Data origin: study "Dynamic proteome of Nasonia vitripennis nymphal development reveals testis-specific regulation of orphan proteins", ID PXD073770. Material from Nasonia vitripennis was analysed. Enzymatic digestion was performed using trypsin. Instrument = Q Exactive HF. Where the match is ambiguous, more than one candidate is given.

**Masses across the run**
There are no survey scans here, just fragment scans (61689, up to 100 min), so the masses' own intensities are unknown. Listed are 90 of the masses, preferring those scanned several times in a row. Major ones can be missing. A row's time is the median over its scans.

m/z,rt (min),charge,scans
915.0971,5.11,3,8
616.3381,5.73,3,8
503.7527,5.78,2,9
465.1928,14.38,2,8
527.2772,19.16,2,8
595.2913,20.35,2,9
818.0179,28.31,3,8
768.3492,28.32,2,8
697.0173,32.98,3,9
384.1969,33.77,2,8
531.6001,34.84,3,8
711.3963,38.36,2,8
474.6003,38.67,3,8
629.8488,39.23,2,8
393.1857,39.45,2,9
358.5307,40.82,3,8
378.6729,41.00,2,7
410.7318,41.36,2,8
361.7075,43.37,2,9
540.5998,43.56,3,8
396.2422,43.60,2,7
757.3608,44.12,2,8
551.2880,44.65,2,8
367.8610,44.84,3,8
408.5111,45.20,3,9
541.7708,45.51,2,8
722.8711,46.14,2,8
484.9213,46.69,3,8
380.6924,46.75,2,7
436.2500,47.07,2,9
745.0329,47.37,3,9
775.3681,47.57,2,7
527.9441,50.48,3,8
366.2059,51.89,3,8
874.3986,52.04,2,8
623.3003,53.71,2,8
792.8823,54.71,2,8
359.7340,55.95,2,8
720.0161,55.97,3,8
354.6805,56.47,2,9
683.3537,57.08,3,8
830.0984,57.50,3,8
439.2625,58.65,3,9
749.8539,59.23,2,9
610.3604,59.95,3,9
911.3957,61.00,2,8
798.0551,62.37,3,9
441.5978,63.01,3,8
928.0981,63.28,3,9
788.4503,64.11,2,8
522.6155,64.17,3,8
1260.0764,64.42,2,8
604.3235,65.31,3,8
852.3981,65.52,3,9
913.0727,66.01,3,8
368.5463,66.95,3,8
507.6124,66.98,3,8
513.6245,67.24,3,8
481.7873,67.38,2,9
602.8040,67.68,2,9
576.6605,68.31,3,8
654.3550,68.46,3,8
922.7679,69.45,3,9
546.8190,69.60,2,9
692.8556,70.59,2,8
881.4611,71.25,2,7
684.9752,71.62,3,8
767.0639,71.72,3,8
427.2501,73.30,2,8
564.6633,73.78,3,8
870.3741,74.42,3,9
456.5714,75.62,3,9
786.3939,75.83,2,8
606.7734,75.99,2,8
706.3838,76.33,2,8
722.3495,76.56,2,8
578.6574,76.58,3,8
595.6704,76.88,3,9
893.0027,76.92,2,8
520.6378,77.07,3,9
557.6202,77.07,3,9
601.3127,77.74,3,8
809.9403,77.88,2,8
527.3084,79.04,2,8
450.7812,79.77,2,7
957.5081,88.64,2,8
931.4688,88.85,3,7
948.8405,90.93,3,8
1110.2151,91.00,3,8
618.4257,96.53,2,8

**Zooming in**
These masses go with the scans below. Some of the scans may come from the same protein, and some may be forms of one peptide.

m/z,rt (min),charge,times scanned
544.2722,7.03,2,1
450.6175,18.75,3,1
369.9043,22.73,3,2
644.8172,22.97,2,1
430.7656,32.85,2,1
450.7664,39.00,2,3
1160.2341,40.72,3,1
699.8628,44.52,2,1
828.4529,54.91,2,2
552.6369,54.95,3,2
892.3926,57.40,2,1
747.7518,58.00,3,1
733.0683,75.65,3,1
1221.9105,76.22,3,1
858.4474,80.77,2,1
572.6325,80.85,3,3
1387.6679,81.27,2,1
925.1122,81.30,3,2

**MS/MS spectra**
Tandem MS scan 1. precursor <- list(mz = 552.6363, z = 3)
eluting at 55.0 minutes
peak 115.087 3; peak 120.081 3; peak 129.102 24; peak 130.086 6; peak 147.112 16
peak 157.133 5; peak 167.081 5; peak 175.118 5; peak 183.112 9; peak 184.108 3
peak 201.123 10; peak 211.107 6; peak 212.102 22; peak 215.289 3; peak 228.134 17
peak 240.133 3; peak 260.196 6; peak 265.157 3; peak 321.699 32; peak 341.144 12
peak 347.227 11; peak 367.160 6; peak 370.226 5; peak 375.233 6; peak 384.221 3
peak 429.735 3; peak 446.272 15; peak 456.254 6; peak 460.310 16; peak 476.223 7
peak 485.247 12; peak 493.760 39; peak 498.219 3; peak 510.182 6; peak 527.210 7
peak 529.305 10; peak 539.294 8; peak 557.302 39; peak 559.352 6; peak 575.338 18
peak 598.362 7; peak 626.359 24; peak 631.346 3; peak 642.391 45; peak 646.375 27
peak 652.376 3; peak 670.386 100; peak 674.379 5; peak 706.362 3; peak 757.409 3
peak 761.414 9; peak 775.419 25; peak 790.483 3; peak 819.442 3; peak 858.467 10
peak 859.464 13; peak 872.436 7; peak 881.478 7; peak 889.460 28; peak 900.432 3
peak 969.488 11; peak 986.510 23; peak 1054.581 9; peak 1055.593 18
Candidate peptides:
* ALRDTLPNEADLSIK 0.99
Fragment ions: 670.386 = b6, 642.391 = a6, 557.302 = b5, 493.760 = y9 2+, 889.460 = y8, 646.375 = y6, 775.419 = y7, 129.102 = y1-H2O, 986.510 = y9, 212.102 = internal PN, 575.338 = y5, 460.310 = y4, 147.112 = y1, 485.247 = y9-NH3 2+, 341.144 = internal PNE, 969.488 = y9-NH3, 347.227 = y3, 529.305 = a5, 201.123 = internal LS, 183.112 = internal LS-H2O, 539.294 = b5-H2O, 872.436 = y8-NH3, 881.478 = b8, 527.210 = internal PNEAD, 260.196 = y2, 456.254 = b4, 130.086 = y1-NH3, 157.133 = a2, 652.376 = b6-H2O, 757.409 = y7-H2O, 384.221 = b7 2+, 184.108 = internal PN-CO
Probably mixed in: LNLEKPVPSDIAISR, charge 3, m/z 551.32; its peaks: 175.118 = y1, 228.134 = b2, 375.233 = y3, 446.272 = y4, 559.352 = y5, 674.379 = y6, 761.414 = y7, 858.467 = y8, 1054.581 = y10

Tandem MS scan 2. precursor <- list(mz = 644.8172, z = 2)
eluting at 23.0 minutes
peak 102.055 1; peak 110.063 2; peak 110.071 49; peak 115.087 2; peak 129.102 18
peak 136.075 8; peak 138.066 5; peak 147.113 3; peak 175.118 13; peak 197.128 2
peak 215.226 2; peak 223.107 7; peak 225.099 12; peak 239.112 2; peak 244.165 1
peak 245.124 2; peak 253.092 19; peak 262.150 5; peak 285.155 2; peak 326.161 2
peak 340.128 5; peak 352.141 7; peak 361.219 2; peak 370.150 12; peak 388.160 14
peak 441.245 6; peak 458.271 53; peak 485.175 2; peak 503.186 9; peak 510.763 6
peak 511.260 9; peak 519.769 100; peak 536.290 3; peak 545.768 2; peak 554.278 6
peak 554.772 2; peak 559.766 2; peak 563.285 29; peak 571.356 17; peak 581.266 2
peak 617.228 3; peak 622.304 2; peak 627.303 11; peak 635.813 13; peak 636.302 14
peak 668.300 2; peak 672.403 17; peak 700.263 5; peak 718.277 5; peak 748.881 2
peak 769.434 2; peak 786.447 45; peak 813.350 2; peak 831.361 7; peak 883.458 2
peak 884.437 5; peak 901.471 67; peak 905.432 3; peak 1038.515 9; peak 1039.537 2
Candidate peptides:
* YSHDNTLPVSR 0.99
Fragment ions: 519.769 = y9 2+, 901.471 = y8, 458.271 = y4, 110.071 = imm H, 786.447 = y7, 563.285 = y10 2+, 253.092 = internal HD, 672.403 = y6, 571.356 = y5, 388.160 = b3, 636.302 = p-NH3 2+, 635.813 = p-H2O 2+, 175.118 = y1, 370.150 = b3-H2O, 225.099 = internal SH, 511.260 = y9-NH3 2+, 503.186 = b4, 136.075 = imm Y, 223.107 = a2, 831.361 = b7, 441.245 = y4-NH3, 554.278 = y10-H2O 2+, 510.763 = y9-H2O 2+, 262.150 = y2, 884.437 = y8-NH3, 718.277 = b6, 700.263 = b6-H2O, 617.228 = b5, 813.350 = b7-H2O, 197.128 = internal PV, 245.124 = y2-NH3, 883.458 = y8-H2O, 554.772 = y10-NH3 2+, 485.175 = b4-H2O, 361.219 = y3

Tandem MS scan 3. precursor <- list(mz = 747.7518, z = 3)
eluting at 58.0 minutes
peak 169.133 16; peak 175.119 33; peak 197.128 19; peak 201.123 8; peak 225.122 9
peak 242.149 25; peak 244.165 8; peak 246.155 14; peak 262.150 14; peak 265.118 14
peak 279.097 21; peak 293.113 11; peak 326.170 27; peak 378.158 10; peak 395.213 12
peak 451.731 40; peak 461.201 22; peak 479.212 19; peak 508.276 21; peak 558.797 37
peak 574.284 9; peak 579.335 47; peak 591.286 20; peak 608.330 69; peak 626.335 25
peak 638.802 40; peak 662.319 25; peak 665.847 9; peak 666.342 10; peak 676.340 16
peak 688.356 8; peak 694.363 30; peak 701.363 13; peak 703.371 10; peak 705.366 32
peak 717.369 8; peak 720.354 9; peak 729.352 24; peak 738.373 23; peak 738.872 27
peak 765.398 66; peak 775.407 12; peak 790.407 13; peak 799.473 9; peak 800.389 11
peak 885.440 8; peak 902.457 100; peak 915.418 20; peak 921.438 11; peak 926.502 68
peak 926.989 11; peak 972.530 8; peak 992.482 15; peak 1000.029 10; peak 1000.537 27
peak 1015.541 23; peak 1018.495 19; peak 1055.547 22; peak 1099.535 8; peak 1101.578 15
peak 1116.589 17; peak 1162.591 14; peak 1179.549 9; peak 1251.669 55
Candidate peptides:
* KIFPIDKHVGIAMSGLTADAR with an M+1 precursor 0.90
Fragment ions: 926.502 = y18 2+, 175.119 = y1, 1000.537 = y19 2+ isotope, 992.482 = y10, 246.155 = y2, 1162.591 = y12, 790.407 = y8, 921.438 = y9, 1000.029 = y19 2+, 703.371 = y7

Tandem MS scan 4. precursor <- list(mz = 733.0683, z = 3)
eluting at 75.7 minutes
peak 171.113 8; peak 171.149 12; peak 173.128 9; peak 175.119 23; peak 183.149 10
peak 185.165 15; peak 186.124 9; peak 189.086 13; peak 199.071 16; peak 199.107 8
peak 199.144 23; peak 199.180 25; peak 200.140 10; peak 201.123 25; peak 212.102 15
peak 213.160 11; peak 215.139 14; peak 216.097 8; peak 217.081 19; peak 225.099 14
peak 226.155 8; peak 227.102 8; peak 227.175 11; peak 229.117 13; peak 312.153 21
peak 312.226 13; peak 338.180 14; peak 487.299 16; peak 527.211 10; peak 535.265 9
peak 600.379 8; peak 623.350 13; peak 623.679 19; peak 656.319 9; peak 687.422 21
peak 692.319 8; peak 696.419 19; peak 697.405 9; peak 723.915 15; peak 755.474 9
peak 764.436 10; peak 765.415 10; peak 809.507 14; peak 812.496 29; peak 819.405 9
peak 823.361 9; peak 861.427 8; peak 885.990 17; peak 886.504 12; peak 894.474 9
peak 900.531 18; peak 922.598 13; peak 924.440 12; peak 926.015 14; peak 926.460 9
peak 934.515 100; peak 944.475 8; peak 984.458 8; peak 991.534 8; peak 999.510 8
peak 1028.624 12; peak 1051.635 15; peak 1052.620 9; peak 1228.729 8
Candidate peptides:
* DTLPNEADLSIKNVSIGVVGR 0.99
Fragment ions: 934.515 = y18 2+, 175.119 = y1, 687.422 = y7, 312.153 = b3-H2O, 217.081 = b2, 623.679 = y18 3+ isotope, 900.531 = y9, 885.990 = y17 2+, 487.299 = y5, 199.071 = b2-H2O, 926.015 = y18-NH3 2+, 623.350 = y18 3+, 189.086 = a2, 1028.624 = y10, 764.436 = y15 2+, 527.211 = internal PNEAD, 600.379 = y6, 1228.729 = y12

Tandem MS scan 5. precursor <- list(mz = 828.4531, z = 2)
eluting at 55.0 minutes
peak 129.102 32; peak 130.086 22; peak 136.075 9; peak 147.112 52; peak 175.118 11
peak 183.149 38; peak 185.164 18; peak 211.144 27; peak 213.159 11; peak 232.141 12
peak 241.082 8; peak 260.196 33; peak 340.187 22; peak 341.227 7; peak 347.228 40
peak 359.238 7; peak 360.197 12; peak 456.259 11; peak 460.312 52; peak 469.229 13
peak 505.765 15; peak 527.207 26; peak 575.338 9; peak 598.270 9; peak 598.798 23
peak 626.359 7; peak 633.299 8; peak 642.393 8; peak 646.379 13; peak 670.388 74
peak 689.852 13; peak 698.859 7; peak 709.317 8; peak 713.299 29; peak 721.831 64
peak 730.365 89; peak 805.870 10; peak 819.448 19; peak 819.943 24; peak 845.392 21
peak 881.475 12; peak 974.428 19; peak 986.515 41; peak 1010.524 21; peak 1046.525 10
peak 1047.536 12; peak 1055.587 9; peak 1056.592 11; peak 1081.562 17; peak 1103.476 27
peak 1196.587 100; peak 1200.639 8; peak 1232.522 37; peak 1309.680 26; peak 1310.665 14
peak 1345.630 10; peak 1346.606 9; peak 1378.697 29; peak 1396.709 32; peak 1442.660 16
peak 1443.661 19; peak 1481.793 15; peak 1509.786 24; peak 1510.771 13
The same neutral mass as scan 1, at another charge and at about the same time. Shared peaks include that scan's b8, y1, y2, y3, y4, y5, y6 and y9.
Candidate peptides:
* ALRDTLPNEADLSIK 0.99
Fragment ions: 1196.587 = b11, 670.388 = b6, 147.112 = y1, 460.312 = y4, 986.515 = y9, 347.228 = y3, 183.149 = internal LP-CO, 260.196 = y2, 1396.709 = b13, 129.102 = y1-H2O, 1378.697 = b13-H2O, 211.144 = internal LP, 1309.680 = b12, 527.207 = internal PNEAD, 1509.786 = b14, 819.943 = p-NH3 2+, 598.798 = b11 2+, 130.086 = y1-NH3, 1010.524 = b9, 819.448 = p-H2O 2+, 1081.562 = b10, 1481.793 = a14, 505.765 = b9 2+, 689.852 = b13-H2O 2+, 646.379 = y6, 881.475 = b8, 456.259 = b4, 575.338 = y5, 642.393 = a6, 1200.639 = y11, 698.859 = b13 2+, 341.227 = b3
Probably mixed in: IVPLEEEDPC(cam)IQGR, charge 2, m/z 827.91; its peaks: 175.118 = y1, 213.159 = b2, 232.141 = y2, 360.197 = y3, 730.365 = y6, 845.392 = y7, 974.428 = y8, 1103.476 = y9, 1232.522 = y10, 1442.660 = y12

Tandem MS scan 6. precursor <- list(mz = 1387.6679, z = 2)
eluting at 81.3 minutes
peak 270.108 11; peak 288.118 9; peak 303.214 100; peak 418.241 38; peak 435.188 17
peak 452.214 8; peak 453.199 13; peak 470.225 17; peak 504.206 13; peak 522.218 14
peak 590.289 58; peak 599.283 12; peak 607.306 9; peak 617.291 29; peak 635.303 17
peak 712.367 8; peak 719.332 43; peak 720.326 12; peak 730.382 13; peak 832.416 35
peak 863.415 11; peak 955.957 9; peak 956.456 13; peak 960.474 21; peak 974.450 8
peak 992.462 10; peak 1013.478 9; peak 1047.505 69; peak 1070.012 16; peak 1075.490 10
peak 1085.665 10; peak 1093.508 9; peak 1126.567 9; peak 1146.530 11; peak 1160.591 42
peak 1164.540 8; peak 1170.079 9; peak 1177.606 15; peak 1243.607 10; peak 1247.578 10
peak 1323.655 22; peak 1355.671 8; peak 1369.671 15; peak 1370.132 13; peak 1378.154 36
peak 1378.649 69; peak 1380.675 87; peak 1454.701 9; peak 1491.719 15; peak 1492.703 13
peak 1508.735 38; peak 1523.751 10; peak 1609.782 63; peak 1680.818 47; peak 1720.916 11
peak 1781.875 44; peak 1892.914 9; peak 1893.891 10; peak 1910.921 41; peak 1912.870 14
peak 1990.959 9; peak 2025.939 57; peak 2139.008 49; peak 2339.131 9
Candidate peptides:
* GTEFSILDETATQGYLSQIEGDDKR with an M+1 precursor 0.99
Fragment ions: 303.214 = y2, 1380.675 = y12, 1378.649 = p-NH3 2+, 1047.505 = y9, 1609.782 = y14, 590.289 = y5, 2025.939 = y18, 2139.008 = y19, 1680.818 = y15, 1781.875 = y16, 719.332 = y6, 1160.591 = y10, 1910.921 = y17, 418.241 = y3, 1508.735 = y13, 1378.154 = p-H2O 2+, 832.416 = y7, 617.291 = b6-H2O, 1323.655 = y11, 960.474 = y8, 435.188 = b4, 635.303 = b6, 1070.012 = y19 2+, 1491.719 = y13-NH3, 522.218 = b5, 956.456 = y17 2+ isotope, 730.382 = b7-H2O, 504.206 = b5-H2O, 1146.530 = b11-H2O, 863.415 = b8, 270.108 = b3-H2O, 1893.891 = y17-NH3, 1075.490 = b10-H2O, 1247.578 = b12-H2O, 1243.607 = y22 2+, 992.462 = b9, 1126.567 = y20 2+, 1170.079 = y21 2+, 288.118 = b3, 1013.478 = y18 2+, 1093.508 = b10, 1892.914 = y17-H2O, 955.957 = y17 2+, 607.306 = a6, 2339.131 = y21, 974.450 = b9-H2O, 1164.540 = b11

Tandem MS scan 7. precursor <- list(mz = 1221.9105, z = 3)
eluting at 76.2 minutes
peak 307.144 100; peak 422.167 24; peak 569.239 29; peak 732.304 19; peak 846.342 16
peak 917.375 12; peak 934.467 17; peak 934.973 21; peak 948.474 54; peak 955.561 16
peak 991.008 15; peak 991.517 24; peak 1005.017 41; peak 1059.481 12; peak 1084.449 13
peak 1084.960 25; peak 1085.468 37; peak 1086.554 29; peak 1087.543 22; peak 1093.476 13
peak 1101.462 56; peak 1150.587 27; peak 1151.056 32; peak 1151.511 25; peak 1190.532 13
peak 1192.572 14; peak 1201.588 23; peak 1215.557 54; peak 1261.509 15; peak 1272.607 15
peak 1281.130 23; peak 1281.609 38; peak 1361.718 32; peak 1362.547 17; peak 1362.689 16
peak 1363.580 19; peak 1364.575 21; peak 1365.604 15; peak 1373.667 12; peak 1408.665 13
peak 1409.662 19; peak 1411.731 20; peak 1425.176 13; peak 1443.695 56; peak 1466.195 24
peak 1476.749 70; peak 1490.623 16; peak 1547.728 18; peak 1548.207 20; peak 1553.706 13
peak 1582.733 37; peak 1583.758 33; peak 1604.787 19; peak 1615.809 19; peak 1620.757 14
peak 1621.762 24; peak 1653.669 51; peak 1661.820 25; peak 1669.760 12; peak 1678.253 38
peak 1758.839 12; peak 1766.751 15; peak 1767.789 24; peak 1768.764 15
Candidate peptides:
* RPYGVGLLVAGYDDQGPHIYQTC(cam)PSANYFDC(cam)K with an M+2 precursor 0.98
Fragment ions: 307.144 = y2, 1476.749 = b14, 1101.462 = y9, 1215.557 = p-NH3 3+, 948.474 = b18 2+, 1653.669 = y13, 1005.017 = b19 2+, 1678.253 = b30 2+, 1085.468 = y18-NH3 2+ isotope, 1361.718 = b13, 569.239 = y4, 1086.554 = b20 2+, 1150.587 = b21 2+, 1084.960 = y18-NH3 2+, 1661.820 = b16, 422.167 = y3, 1281.130 = b23 2+, 732.304 = y5, 1604.787 = b15, 1362.547 = y11, 1490.623 = y12, 846.342 = y6, 955.561 = b9, 1766.751 = y14, 1261.509 = y10, 1272.607 = b23-NH3 2+, 1620.757 = b29 2+, 1192.572 = b22-NH3 2+, 1084.449 = y9-NH3, 1093.476 = y18 2+, 1408.665 = b26 2+, 917.375 = y7, 1669.760 = b30-NH3 2+

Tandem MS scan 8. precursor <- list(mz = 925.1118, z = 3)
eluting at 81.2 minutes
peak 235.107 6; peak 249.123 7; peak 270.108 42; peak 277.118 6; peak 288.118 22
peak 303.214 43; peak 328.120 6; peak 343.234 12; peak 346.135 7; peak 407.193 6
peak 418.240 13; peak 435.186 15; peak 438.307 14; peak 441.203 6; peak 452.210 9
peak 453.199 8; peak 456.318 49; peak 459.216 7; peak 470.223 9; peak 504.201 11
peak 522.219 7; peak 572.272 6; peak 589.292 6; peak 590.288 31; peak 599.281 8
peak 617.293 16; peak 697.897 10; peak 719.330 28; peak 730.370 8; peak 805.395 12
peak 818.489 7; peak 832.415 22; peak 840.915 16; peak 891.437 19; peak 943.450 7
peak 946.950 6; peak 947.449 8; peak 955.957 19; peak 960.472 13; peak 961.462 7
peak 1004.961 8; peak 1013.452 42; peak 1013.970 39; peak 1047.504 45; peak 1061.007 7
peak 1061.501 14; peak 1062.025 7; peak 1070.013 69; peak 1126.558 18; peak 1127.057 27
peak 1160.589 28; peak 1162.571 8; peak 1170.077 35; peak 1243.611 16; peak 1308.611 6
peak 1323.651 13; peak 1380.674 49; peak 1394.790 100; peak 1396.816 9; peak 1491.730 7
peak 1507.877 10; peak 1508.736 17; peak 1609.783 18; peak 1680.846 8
Candidate peptides:
* GTEFSILDETATQGYLSQIEGDDKR 0.99
Fragment ions: 1070.013 = y19 2+, 1380.674 = y12, 1047.504 = y9, 303.214 = y2, 270.108 = b3-H2O, 1170.077 = y21 2+, 590.288 = y5, 719.330 = y6, 1160.589 = y10, 1127.057 = y20 2+ isotope, 832.415 = y7, 288.118 = b3, 955.957 = y17 2+, 891.437 = y16 2+, 1609.783 = y14, 1126.558 = y20 2+, 1508.736 = y13, 617.293 = b6-H2O, 1243.611 = y22 2+, 840.915 = y15 2+, 435.186 = b4, 1061.501 = y19-NH3 2+, 1323.651 = y11, 960.472 = y8, 418.240 = y3, 805.395 = y14 2+, 947.449 = y17-NH3 2+, 730.370 = b7-H2O, 1004.961 = y18-NH3 2+, 522.219 = b5, 249.123 = internal EF-CO, 943.450 = y8-NH3, 1061.007 = y19-H2O 2+, 407.193 = a4, 946.950 = y17-H2O 2+, 277.118 = internal EF, 235.107 = internal FS, 572.272 = y5-H2O
Probably mixed in: TLKLPGVQPLEVLESVK, charge 2, m/z 925.55; its peaks: 343.234 = b3, 456.318 = b4, 1394.790 = y13, 1507.877 = y14

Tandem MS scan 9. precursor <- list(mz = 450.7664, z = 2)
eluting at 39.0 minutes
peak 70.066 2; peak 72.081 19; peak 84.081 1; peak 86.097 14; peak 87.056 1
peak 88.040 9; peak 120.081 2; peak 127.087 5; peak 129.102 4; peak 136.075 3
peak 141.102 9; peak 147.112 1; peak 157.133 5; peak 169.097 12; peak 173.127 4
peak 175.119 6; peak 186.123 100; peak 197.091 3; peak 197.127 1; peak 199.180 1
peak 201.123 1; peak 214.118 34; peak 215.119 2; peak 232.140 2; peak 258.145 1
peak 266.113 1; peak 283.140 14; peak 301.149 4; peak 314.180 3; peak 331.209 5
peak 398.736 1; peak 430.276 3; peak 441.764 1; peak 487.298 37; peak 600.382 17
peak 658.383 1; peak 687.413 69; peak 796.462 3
Against scan 4, the neutral mass is about 1296.66 Da lighter. Recurring here: that scan's y1, y5, y6 and y7.
Candidate peptides:
* NVSIGVVGR 0.99
Fragment ions: 186.123 = a2, 687.413 = y7, 487.298 = y5, 214.118 = b2, 72.081 = imm V, 600.382 = y6, 86.097 = imm L/I, 283.140 = b3-H2O, 175.119 = y1, 331.209 = y3, 173.127 = internal SI-CO, 301.149 = b3, 430.276 = y4, 314.180 = y3-NH3, 197.091 = b2-NH3, 232.140 = y2, 87.056 = a1, 201.123 = internal SI, 441.764 = p-H2O 2+, 258.145 = internal SIG

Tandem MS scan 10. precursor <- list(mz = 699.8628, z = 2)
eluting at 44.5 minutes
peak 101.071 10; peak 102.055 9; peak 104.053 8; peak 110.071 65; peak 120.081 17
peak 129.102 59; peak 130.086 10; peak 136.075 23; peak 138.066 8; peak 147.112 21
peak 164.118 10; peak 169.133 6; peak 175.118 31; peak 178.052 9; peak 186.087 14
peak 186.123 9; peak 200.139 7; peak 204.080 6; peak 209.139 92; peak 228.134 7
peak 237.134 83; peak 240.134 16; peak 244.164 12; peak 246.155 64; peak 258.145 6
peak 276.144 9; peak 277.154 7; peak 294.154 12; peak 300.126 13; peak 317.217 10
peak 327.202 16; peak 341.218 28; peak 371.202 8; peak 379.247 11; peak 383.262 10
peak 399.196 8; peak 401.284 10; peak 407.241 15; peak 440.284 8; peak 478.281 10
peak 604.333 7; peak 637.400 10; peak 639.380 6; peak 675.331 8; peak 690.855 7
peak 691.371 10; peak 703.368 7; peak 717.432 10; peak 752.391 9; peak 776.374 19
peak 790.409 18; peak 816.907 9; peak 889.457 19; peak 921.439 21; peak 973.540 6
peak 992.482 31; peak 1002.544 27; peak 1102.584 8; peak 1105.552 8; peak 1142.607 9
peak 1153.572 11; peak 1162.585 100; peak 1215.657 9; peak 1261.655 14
Candidate peptides:
* HVGIAMSGLTADAR 0.99
Fragment ions: 1162.585 = y12, 209.139 = a2, 237.134 = b2, 110.071 = imm H, 246.155 = y2, 992.482 = y10, 175.118 = y1, 341.218 = internal VGIA, 921.439 = y9, 790.409 = y8, 240.134 = internal SGL-H2O, 407.241 = b4, 1261.655 = y13, 294.154 = b3, 1153.572 = b12, 379.247 = a4, 478.281 = b5, 276.144 = b3-H2O, 1105.552 = y11, 104.053 = imm M, 703.368 = y7, 690.855 = p-H2O 2+, 258.145 = internal SGL

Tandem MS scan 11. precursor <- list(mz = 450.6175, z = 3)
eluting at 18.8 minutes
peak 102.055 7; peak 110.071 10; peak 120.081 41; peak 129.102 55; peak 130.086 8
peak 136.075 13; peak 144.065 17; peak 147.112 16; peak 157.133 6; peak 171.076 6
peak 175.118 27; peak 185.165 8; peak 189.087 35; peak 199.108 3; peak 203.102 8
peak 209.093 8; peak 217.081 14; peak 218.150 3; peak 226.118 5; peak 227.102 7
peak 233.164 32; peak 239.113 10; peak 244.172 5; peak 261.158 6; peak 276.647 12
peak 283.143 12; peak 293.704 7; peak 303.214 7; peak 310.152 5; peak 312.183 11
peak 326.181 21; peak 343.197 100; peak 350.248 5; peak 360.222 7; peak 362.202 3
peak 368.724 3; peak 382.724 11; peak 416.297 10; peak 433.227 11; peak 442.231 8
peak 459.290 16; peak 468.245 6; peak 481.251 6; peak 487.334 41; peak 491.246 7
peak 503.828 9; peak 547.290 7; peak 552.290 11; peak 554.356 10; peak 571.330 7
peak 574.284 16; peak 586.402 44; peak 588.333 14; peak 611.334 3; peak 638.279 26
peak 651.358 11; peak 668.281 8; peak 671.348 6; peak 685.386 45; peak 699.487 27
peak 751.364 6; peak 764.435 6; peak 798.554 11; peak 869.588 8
Candidate peptides:
* NKTHAVIVALKR 0.99
Fragment ions: 586.402 = y5, 487.334 = y4, 699.487 = y6, 175.118 = y1, 326.181 = b6 2+, 276.647 = b5 2+, 651.358 = b6, 798.554 = y7, 382.724 = b7 2+, 552.290 = b5, 110.071 = imm H, 416.297 = y3, 554.356 = y10 2+, 503.828 = y9 2+, 869.588 = y8, 303.214 = y2, 293.704 = y5 2+, 481.251 = b4, 764.435 = b7, 226.118 = b2-NH3, 350.248 = y6 2+, 310.152 = internal THA, 244.172 = y4 2+
Probably mixed in: DTPEVAAAK, charge 2, m/z 451.24; its peaks: 147.112 = y1, 217.081 = b2, 218.150 = y2, 360.222 = y4, 459.290 = y5, 588.333 = y6, 685.386 = y7

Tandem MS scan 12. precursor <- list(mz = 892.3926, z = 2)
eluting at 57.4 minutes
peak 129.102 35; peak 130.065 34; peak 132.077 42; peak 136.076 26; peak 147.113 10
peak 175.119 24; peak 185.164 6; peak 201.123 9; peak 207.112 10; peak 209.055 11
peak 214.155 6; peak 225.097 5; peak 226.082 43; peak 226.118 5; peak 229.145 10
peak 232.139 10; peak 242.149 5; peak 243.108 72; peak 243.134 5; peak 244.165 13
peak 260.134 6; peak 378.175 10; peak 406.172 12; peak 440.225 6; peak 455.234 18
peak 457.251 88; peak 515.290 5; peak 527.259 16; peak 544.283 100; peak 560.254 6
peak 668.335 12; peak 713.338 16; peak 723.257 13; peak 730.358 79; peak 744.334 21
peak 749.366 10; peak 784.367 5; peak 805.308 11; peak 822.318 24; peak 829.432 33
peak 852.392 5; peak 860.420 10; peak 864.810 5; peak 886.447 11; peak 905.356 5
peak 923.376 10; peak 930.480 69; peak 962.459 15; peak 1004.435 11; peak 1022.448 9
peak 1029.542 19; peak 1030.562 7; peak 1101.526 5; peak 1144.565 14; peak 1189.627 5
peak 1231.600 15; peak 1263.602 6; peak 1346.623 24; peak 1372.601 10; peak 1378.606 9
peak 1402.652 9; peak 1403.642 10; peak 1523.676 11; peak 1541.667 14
Candidate peptides: no reliable match

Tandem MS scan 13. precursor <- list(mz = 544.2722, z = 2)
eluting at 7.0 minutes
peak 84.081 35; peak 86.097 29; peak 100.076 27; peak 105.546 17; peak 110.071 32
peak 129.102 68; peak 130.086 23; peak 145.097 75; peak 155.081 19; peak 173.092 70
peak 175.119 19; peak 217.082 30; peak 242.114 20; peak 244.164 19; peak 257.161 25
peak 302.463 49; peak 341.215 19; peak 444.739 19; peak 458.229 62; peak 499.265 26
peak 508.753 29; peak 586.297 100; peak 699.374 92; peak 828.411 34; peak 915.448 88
Candidate peptides:
* ATSELSSHQK 0.99
Fragment ions: 586.297 = y5, 699.374 = y6, 915.448 = y8, 145.097 = a2, 173.092 = b2, 129.102 = y1-H2O, 458.229 = y8 2+, 84.081 = imm K-NH3, 828.411 = y7, 110.071 = imm H, 217.082 = internal SE, 508.753 = y9 2+, 86.097 = imm L/I, 499.265 = y4, 257.161 = y2-H2O, 130.086 = y1-NH3, 242.114 = b3-H2O, 155.081 = b2-H2O

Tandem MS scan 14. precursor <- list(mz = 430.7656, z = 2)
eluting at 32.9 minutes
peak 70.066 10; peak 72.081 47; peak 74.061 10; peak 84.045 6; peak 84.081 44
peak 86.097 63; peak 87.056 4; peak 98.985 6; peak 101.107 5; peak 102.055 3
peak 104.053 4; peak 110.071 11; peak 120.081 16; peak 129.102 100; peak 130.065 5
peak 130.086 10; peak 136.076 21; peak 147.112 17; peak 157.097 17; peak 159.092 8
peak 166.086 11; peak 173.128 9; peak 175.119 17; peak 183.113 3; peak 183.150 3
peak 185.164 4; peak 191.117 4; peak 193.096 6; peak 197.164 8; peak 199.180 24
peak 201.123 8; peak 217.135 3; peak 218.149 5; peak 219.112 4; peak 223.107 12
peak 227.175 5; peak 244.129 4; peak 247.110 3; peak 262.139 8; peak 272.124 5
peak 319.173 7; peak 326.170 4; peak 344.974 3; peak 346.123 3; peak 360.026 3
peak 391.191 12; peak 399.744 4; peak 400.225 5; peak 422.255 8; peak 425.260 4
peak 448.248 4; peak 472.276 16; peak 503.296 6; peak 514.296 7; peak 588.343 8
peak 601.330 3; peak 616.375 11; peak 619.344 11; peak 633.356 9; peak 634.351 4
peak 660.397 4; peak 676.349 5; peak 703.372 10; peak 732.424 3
Candidate peptides:
* KIFPIDK 0.99
Fragment ions: 129.102 = y1-H2O, 86.097 = imm L/I, 84.081 = imm K-NH3, 147.112 = y1, 120.081 = imm F, 472.276 = y4, 619.344 = y5, 70.066 = imm P, 130.086 = y1-NH3, 262.139 = y2, 422.255 = p-NH3 2+, 101.107 = a1, 244.129 = y2-H2O, 326.170 = internal PID, 732.424 = y6, 601.330 = y5-H2O
Probably mixed in: GVDGVLGSR, charge 2, m/z 430.23; its peaks: 157.097 = b2, 175.119 = y1, 272.124 = b3, 319.173 = y3, 588.343 = y6, 703.372 = y7

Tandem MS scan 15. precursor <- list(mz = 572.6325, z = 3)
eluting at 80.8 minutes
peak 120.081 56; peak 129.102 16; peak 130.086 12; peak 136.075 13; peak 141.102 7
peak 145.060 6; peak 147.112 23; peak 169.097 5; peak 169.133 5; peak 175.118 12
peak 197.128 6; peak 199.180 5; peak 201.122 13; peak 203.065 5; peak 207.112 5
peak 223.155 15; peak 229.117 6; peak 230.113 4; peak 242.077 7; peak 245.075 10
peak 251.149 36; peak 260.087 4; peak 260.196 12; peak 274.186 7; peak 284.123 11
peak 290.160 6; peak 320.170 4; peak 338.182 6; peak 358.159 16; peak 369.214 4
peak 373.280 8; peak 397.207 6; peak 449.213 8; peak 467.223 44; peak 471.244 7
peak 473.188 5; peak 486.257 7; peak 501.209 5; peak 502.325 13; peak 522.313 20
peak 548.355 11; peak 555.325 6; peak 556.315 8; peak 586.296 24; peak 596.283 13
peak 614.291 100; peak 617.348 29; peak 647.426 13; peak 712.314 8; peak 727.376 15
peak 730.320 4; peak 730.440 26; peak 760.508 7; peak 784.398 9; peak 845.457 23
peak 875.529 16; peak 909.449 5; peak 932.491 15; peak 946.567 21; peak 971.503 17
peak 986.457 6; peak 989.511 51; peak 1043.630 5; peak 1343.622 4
Candidate peptides:
* HLSEFLGSDLDELIK 0.99
Fragment ions: 614.291 = b5, 120.081 = imm F, 989.511 = y9, 467.223 = b4, 251.149 = b2, 617.348 = y5, 730.440 = y6, 586.296 = a5, 845.457 = y7, 147.112 = y1, 971.503 = y9-H2O, 358.159 = internal LDE, 129.102 = y1-H2O, 932.491 = y8, 223.155 = a2, 727.376 = b6, 201.122 = internal LS, 596.283 = b5-H2O, 502.325 = y4, 260.196 = y2, 130.086 = y1-NH3, 245.075 = internal DE, 784.398 = b7, 373.280 = y3, 449.213 = b4-H2O, 242.077 = internal GSD-H2O, 471.244 = internal LDEL, 486.257 = y9-H2O 2+, 145.060 = internal GS, 986.457 = b9, 229.117 = internal DL, 338.182 = b3, 473.188 = internal DLDE, 203.065 = internal SD, 260.087 = internal GSD, 320.170 = b3-H2O

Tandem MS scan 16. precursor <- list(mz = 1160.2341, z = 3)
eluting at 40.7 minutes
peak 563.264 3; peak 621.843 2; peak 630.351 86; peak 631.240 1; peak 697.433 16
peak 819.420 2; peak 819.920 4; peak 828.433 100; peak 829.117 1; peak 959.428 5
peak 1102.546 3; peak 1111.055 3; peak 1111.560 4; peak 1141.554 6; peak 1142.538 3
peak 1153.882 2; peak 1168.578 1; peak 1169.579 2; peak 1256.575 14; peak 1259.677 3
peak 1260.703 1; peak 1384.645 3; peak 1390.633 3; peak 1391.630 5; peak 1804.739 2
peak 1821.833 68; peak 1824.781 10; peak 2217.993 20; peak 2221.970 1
Candidate peptides:
* GRPTEGEIVSDDQPPQDPPSDPGHRDPVVAVGR with an M+2 precursor 0.60
Fragment ions: 828.433 = y16 2+, 630.351 = y12 2+, 1821.833 = b17, 2217.993 = b21, 697.433 = y7, 1256.575 = b12, 1141.554 = b11, 1111.560 = y21 2+ isotope, 819.920 = y16-NH3 2+, 1259.677 = y12, 1390.633 = b26 2+, 1111.055 = y21 2+, 1102.546 = y21-NH3 2+, 1384.645 = b13, 1153.882 = p-NH3 3+, 819.420 = y16-H2O 2+, 621.843 = y12-NH3 2+, 1168.578 = y22 2+

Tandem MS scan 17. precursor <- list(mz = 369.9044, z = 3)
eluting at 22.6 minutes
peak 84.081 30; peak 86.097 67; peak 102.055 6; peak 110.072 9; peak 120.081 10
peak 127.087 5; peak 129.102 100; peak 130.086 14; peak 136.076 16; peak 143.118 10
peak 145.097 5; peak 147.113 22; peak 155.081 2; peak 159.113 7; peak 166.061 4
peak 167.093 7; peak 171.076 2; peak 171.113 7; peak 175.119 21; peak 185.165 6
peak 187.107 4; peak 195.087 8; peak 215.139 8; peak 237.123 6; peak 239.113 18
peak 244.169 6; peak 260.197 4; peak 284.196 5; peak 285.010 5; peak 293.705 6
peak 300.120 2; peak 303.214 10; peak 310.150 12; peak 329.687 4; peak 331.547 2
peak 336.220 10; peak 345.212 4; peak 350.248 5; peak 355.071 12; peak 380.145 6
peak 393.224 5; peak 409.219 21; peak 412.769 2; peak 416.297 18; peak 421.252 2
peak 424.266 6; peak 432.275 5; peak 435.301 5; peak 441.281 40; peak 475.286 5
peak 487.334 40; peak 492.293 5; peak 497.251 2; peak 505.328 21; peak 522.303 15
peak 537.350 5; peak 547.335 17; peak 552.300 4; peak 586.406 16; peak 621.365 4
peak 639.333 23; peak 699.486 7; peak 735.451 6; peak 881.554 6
Relative to scan 11, this peptide measures about 242.14 Da lighter. Recurring here: that scan's y2, y3, y4, y4 2+, y5, y5 2+, y6 and y6 2+. Shifted by that mass: that scan's b4 to 239.113 (b2 here), b5 to 310.150 (b3 here), b6 to 409.219 (b4 here), b7 to 522.303 (b5 here).
Candidate peptides:
* THAVIVALKR 0.99
Fragment ions: 86.097 = imm L/I, 487.334 = y4, 84.081 = imm K-NH3, 409.219 = b4, 175.119 = y1, 239.113 = b2, 416.297 = y3, 586.406 = y5, 522.303 = b5, 310.150 = b3, 303.214 = y2, 336.220 = y9 3+, 110.072 = imm H, 699.486 = y6, 293.705 = y5 2+, 244.169 = y4 2+, 350.248 = y6 2+, 284.196 = internal AVI, 435.301 = y8 2+, 621.365 = b6, 421.252 = internal HAVI

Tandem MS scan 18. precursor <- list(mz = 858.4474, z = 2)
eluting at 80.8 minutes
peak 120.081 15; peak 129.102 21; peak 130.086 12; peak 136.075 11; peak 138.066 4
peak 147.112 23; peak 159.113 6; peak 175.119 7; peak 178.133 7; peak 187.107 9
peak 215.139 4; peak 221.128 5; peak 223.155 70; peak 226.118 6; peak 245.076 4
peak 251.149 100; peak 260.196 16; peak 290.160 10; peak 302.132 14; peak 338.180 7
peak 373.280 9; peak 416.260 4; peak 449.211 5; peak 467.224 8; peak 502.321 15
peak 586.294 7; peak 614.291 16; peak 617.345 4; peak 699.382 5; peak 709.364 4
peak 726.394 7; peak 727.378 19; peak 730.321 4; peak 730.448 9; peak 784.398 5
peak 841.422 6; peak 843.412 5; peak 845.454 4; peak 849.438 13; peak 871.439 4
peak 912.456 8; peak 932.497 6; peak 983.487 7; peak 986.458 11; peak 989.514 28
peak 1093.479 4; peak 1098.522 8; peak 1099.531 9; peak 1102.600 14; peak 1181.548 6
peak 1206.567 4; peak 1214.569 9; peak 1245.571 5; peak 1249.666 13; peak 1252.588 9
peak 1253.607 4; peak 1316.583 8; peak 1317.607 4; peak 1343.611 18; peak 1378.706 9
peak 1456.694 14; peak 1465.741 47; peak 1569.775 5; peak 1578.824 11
Same neutral mass as scan 15, in a different charge state and at about the same time. Recurring here: that scan's y1, y2, y3, y4, y5, y7, y8 and y9.
Candidate peptides:
* HLSEFLGSDLDELIK 0.99
Fragment ions: 251.149 = b2, 223.155 = a2, 1465.741 = y13, 989.514 = y9, 147.112 = y1, 129.102 = y1-H2O, 727.378 = b6, 1343.611 = b12, 614.291 = b5, 260.196 = y2, 502.321 = y4, 120.081 = imm F, 1102.600 = y10, 1456.694 = b13, 1249.666 = y11, 849.438 = p-H2O 2+, 130.086 = y1-NH3, 986.458 = b9, 1578.824 = y14, 373.280 = y3, 1099.531 = b10, 1214.569 = b11, 1378.706 = y12, 467.224 = b4, 338.180 = b3, 586.294 = a5, 932.497 = y8, 449.211 = b4-H2O, 784.398 = b7, 699.382 = a6, 1569.775 = b14, 245.076 = internal DE, 617.345 = y5, 845.454 = y7, 709.364 = b6-H2O

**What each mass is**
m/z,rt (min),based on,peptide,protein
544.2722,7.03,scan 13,ATSELSSHQK,Proteasome subunit alpha type (A0A7M7GCB5)
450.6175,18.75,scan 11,NKTHAVIVALKR,Proteasome subunit alpha type (A0A7M7GCB5)
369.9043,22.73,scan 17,THAVIVALKR,Proteasome subunit alpha type (A0A7M7GCB5)
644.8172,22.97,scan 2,YSHDNTLPVSR,Proteasome subunit alpha type (A0A7M7GCB5)
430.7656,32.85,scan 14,KIFPIDK,Proteasome subunit alpha type (A0A7M7GCB5)
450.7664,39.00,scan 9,NVSIGVVGR,Proteasome subunit alpha type (A0A7M7GCB5)
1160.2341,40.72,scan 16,GRPTEGEIVSDDQPPQDPPSDPGHRDPVVAVGR with an M+2 precursor (uncertain),"Proteasome subunit alpha type (A0A7M7GCB5), if the peptide is right"
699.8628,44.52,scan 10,HVGIAMSGLTADAR,Proteasome subunit alpha type (A0A7M7GCB5)
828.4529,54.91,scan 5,ALRDTLPNEADLSIK,Proteasome subunit alpha type (A0A7M7GCB5)
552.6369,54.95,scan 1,ALRDTLPNEADLSIK,Proteasome subunit alpha type (A0A7M7GCB5)
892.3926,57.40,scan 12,unknown,-
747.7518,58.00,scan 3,KIFPIDKHVGIAMSGLTADAR with an M+1 precursor,Proteasome subunit alpha type (A0A7M7GCB5)
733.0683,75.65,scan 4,DTLPNEADLSIKNVSIGVVGR,Proteasome subunit alpha type (A0A7M7GCB5)
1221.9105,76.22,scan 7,RPYGVGLLVAGYDDQGPHIYQTC(cam)PSANYFDC(cam)K with an M+2 precursor,Proteasome subunit alpha type (A0A7M7GCB5)
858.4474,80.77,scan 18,HLSEFLGSDLDELIK,Proteasome subunit alpha type (A0A7M7GCB5)
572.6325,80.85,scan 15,HLSEFLGSDLDELIK,Proteasome subunit alpha type (A0A7M7GCB5)
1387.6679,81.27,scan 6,GTEFSILDETATQGYLSQIEGDDKR with an M+1 precursor,Proteasome subunit alpha type (A0A7M7GCB5)
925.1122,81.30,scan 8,GTEFSILDETATQGYLSQIEGDDKR,Proteasome subunit alpha type (A0A7M7GCB5)

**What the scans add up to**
- Scans 1, 2, 3, 4, 5, 6, 7, 8, 9, 10, 11, 13, 14, 15, 17 and 18: 13 peptides of Proteasome subunit alpha type (100118637, A0A7M7GCB5). These scans cover residues 40-82, 97-107, 126-157, 175-189 and 194-242 of its 285 residues. Scan 16 may belong here too.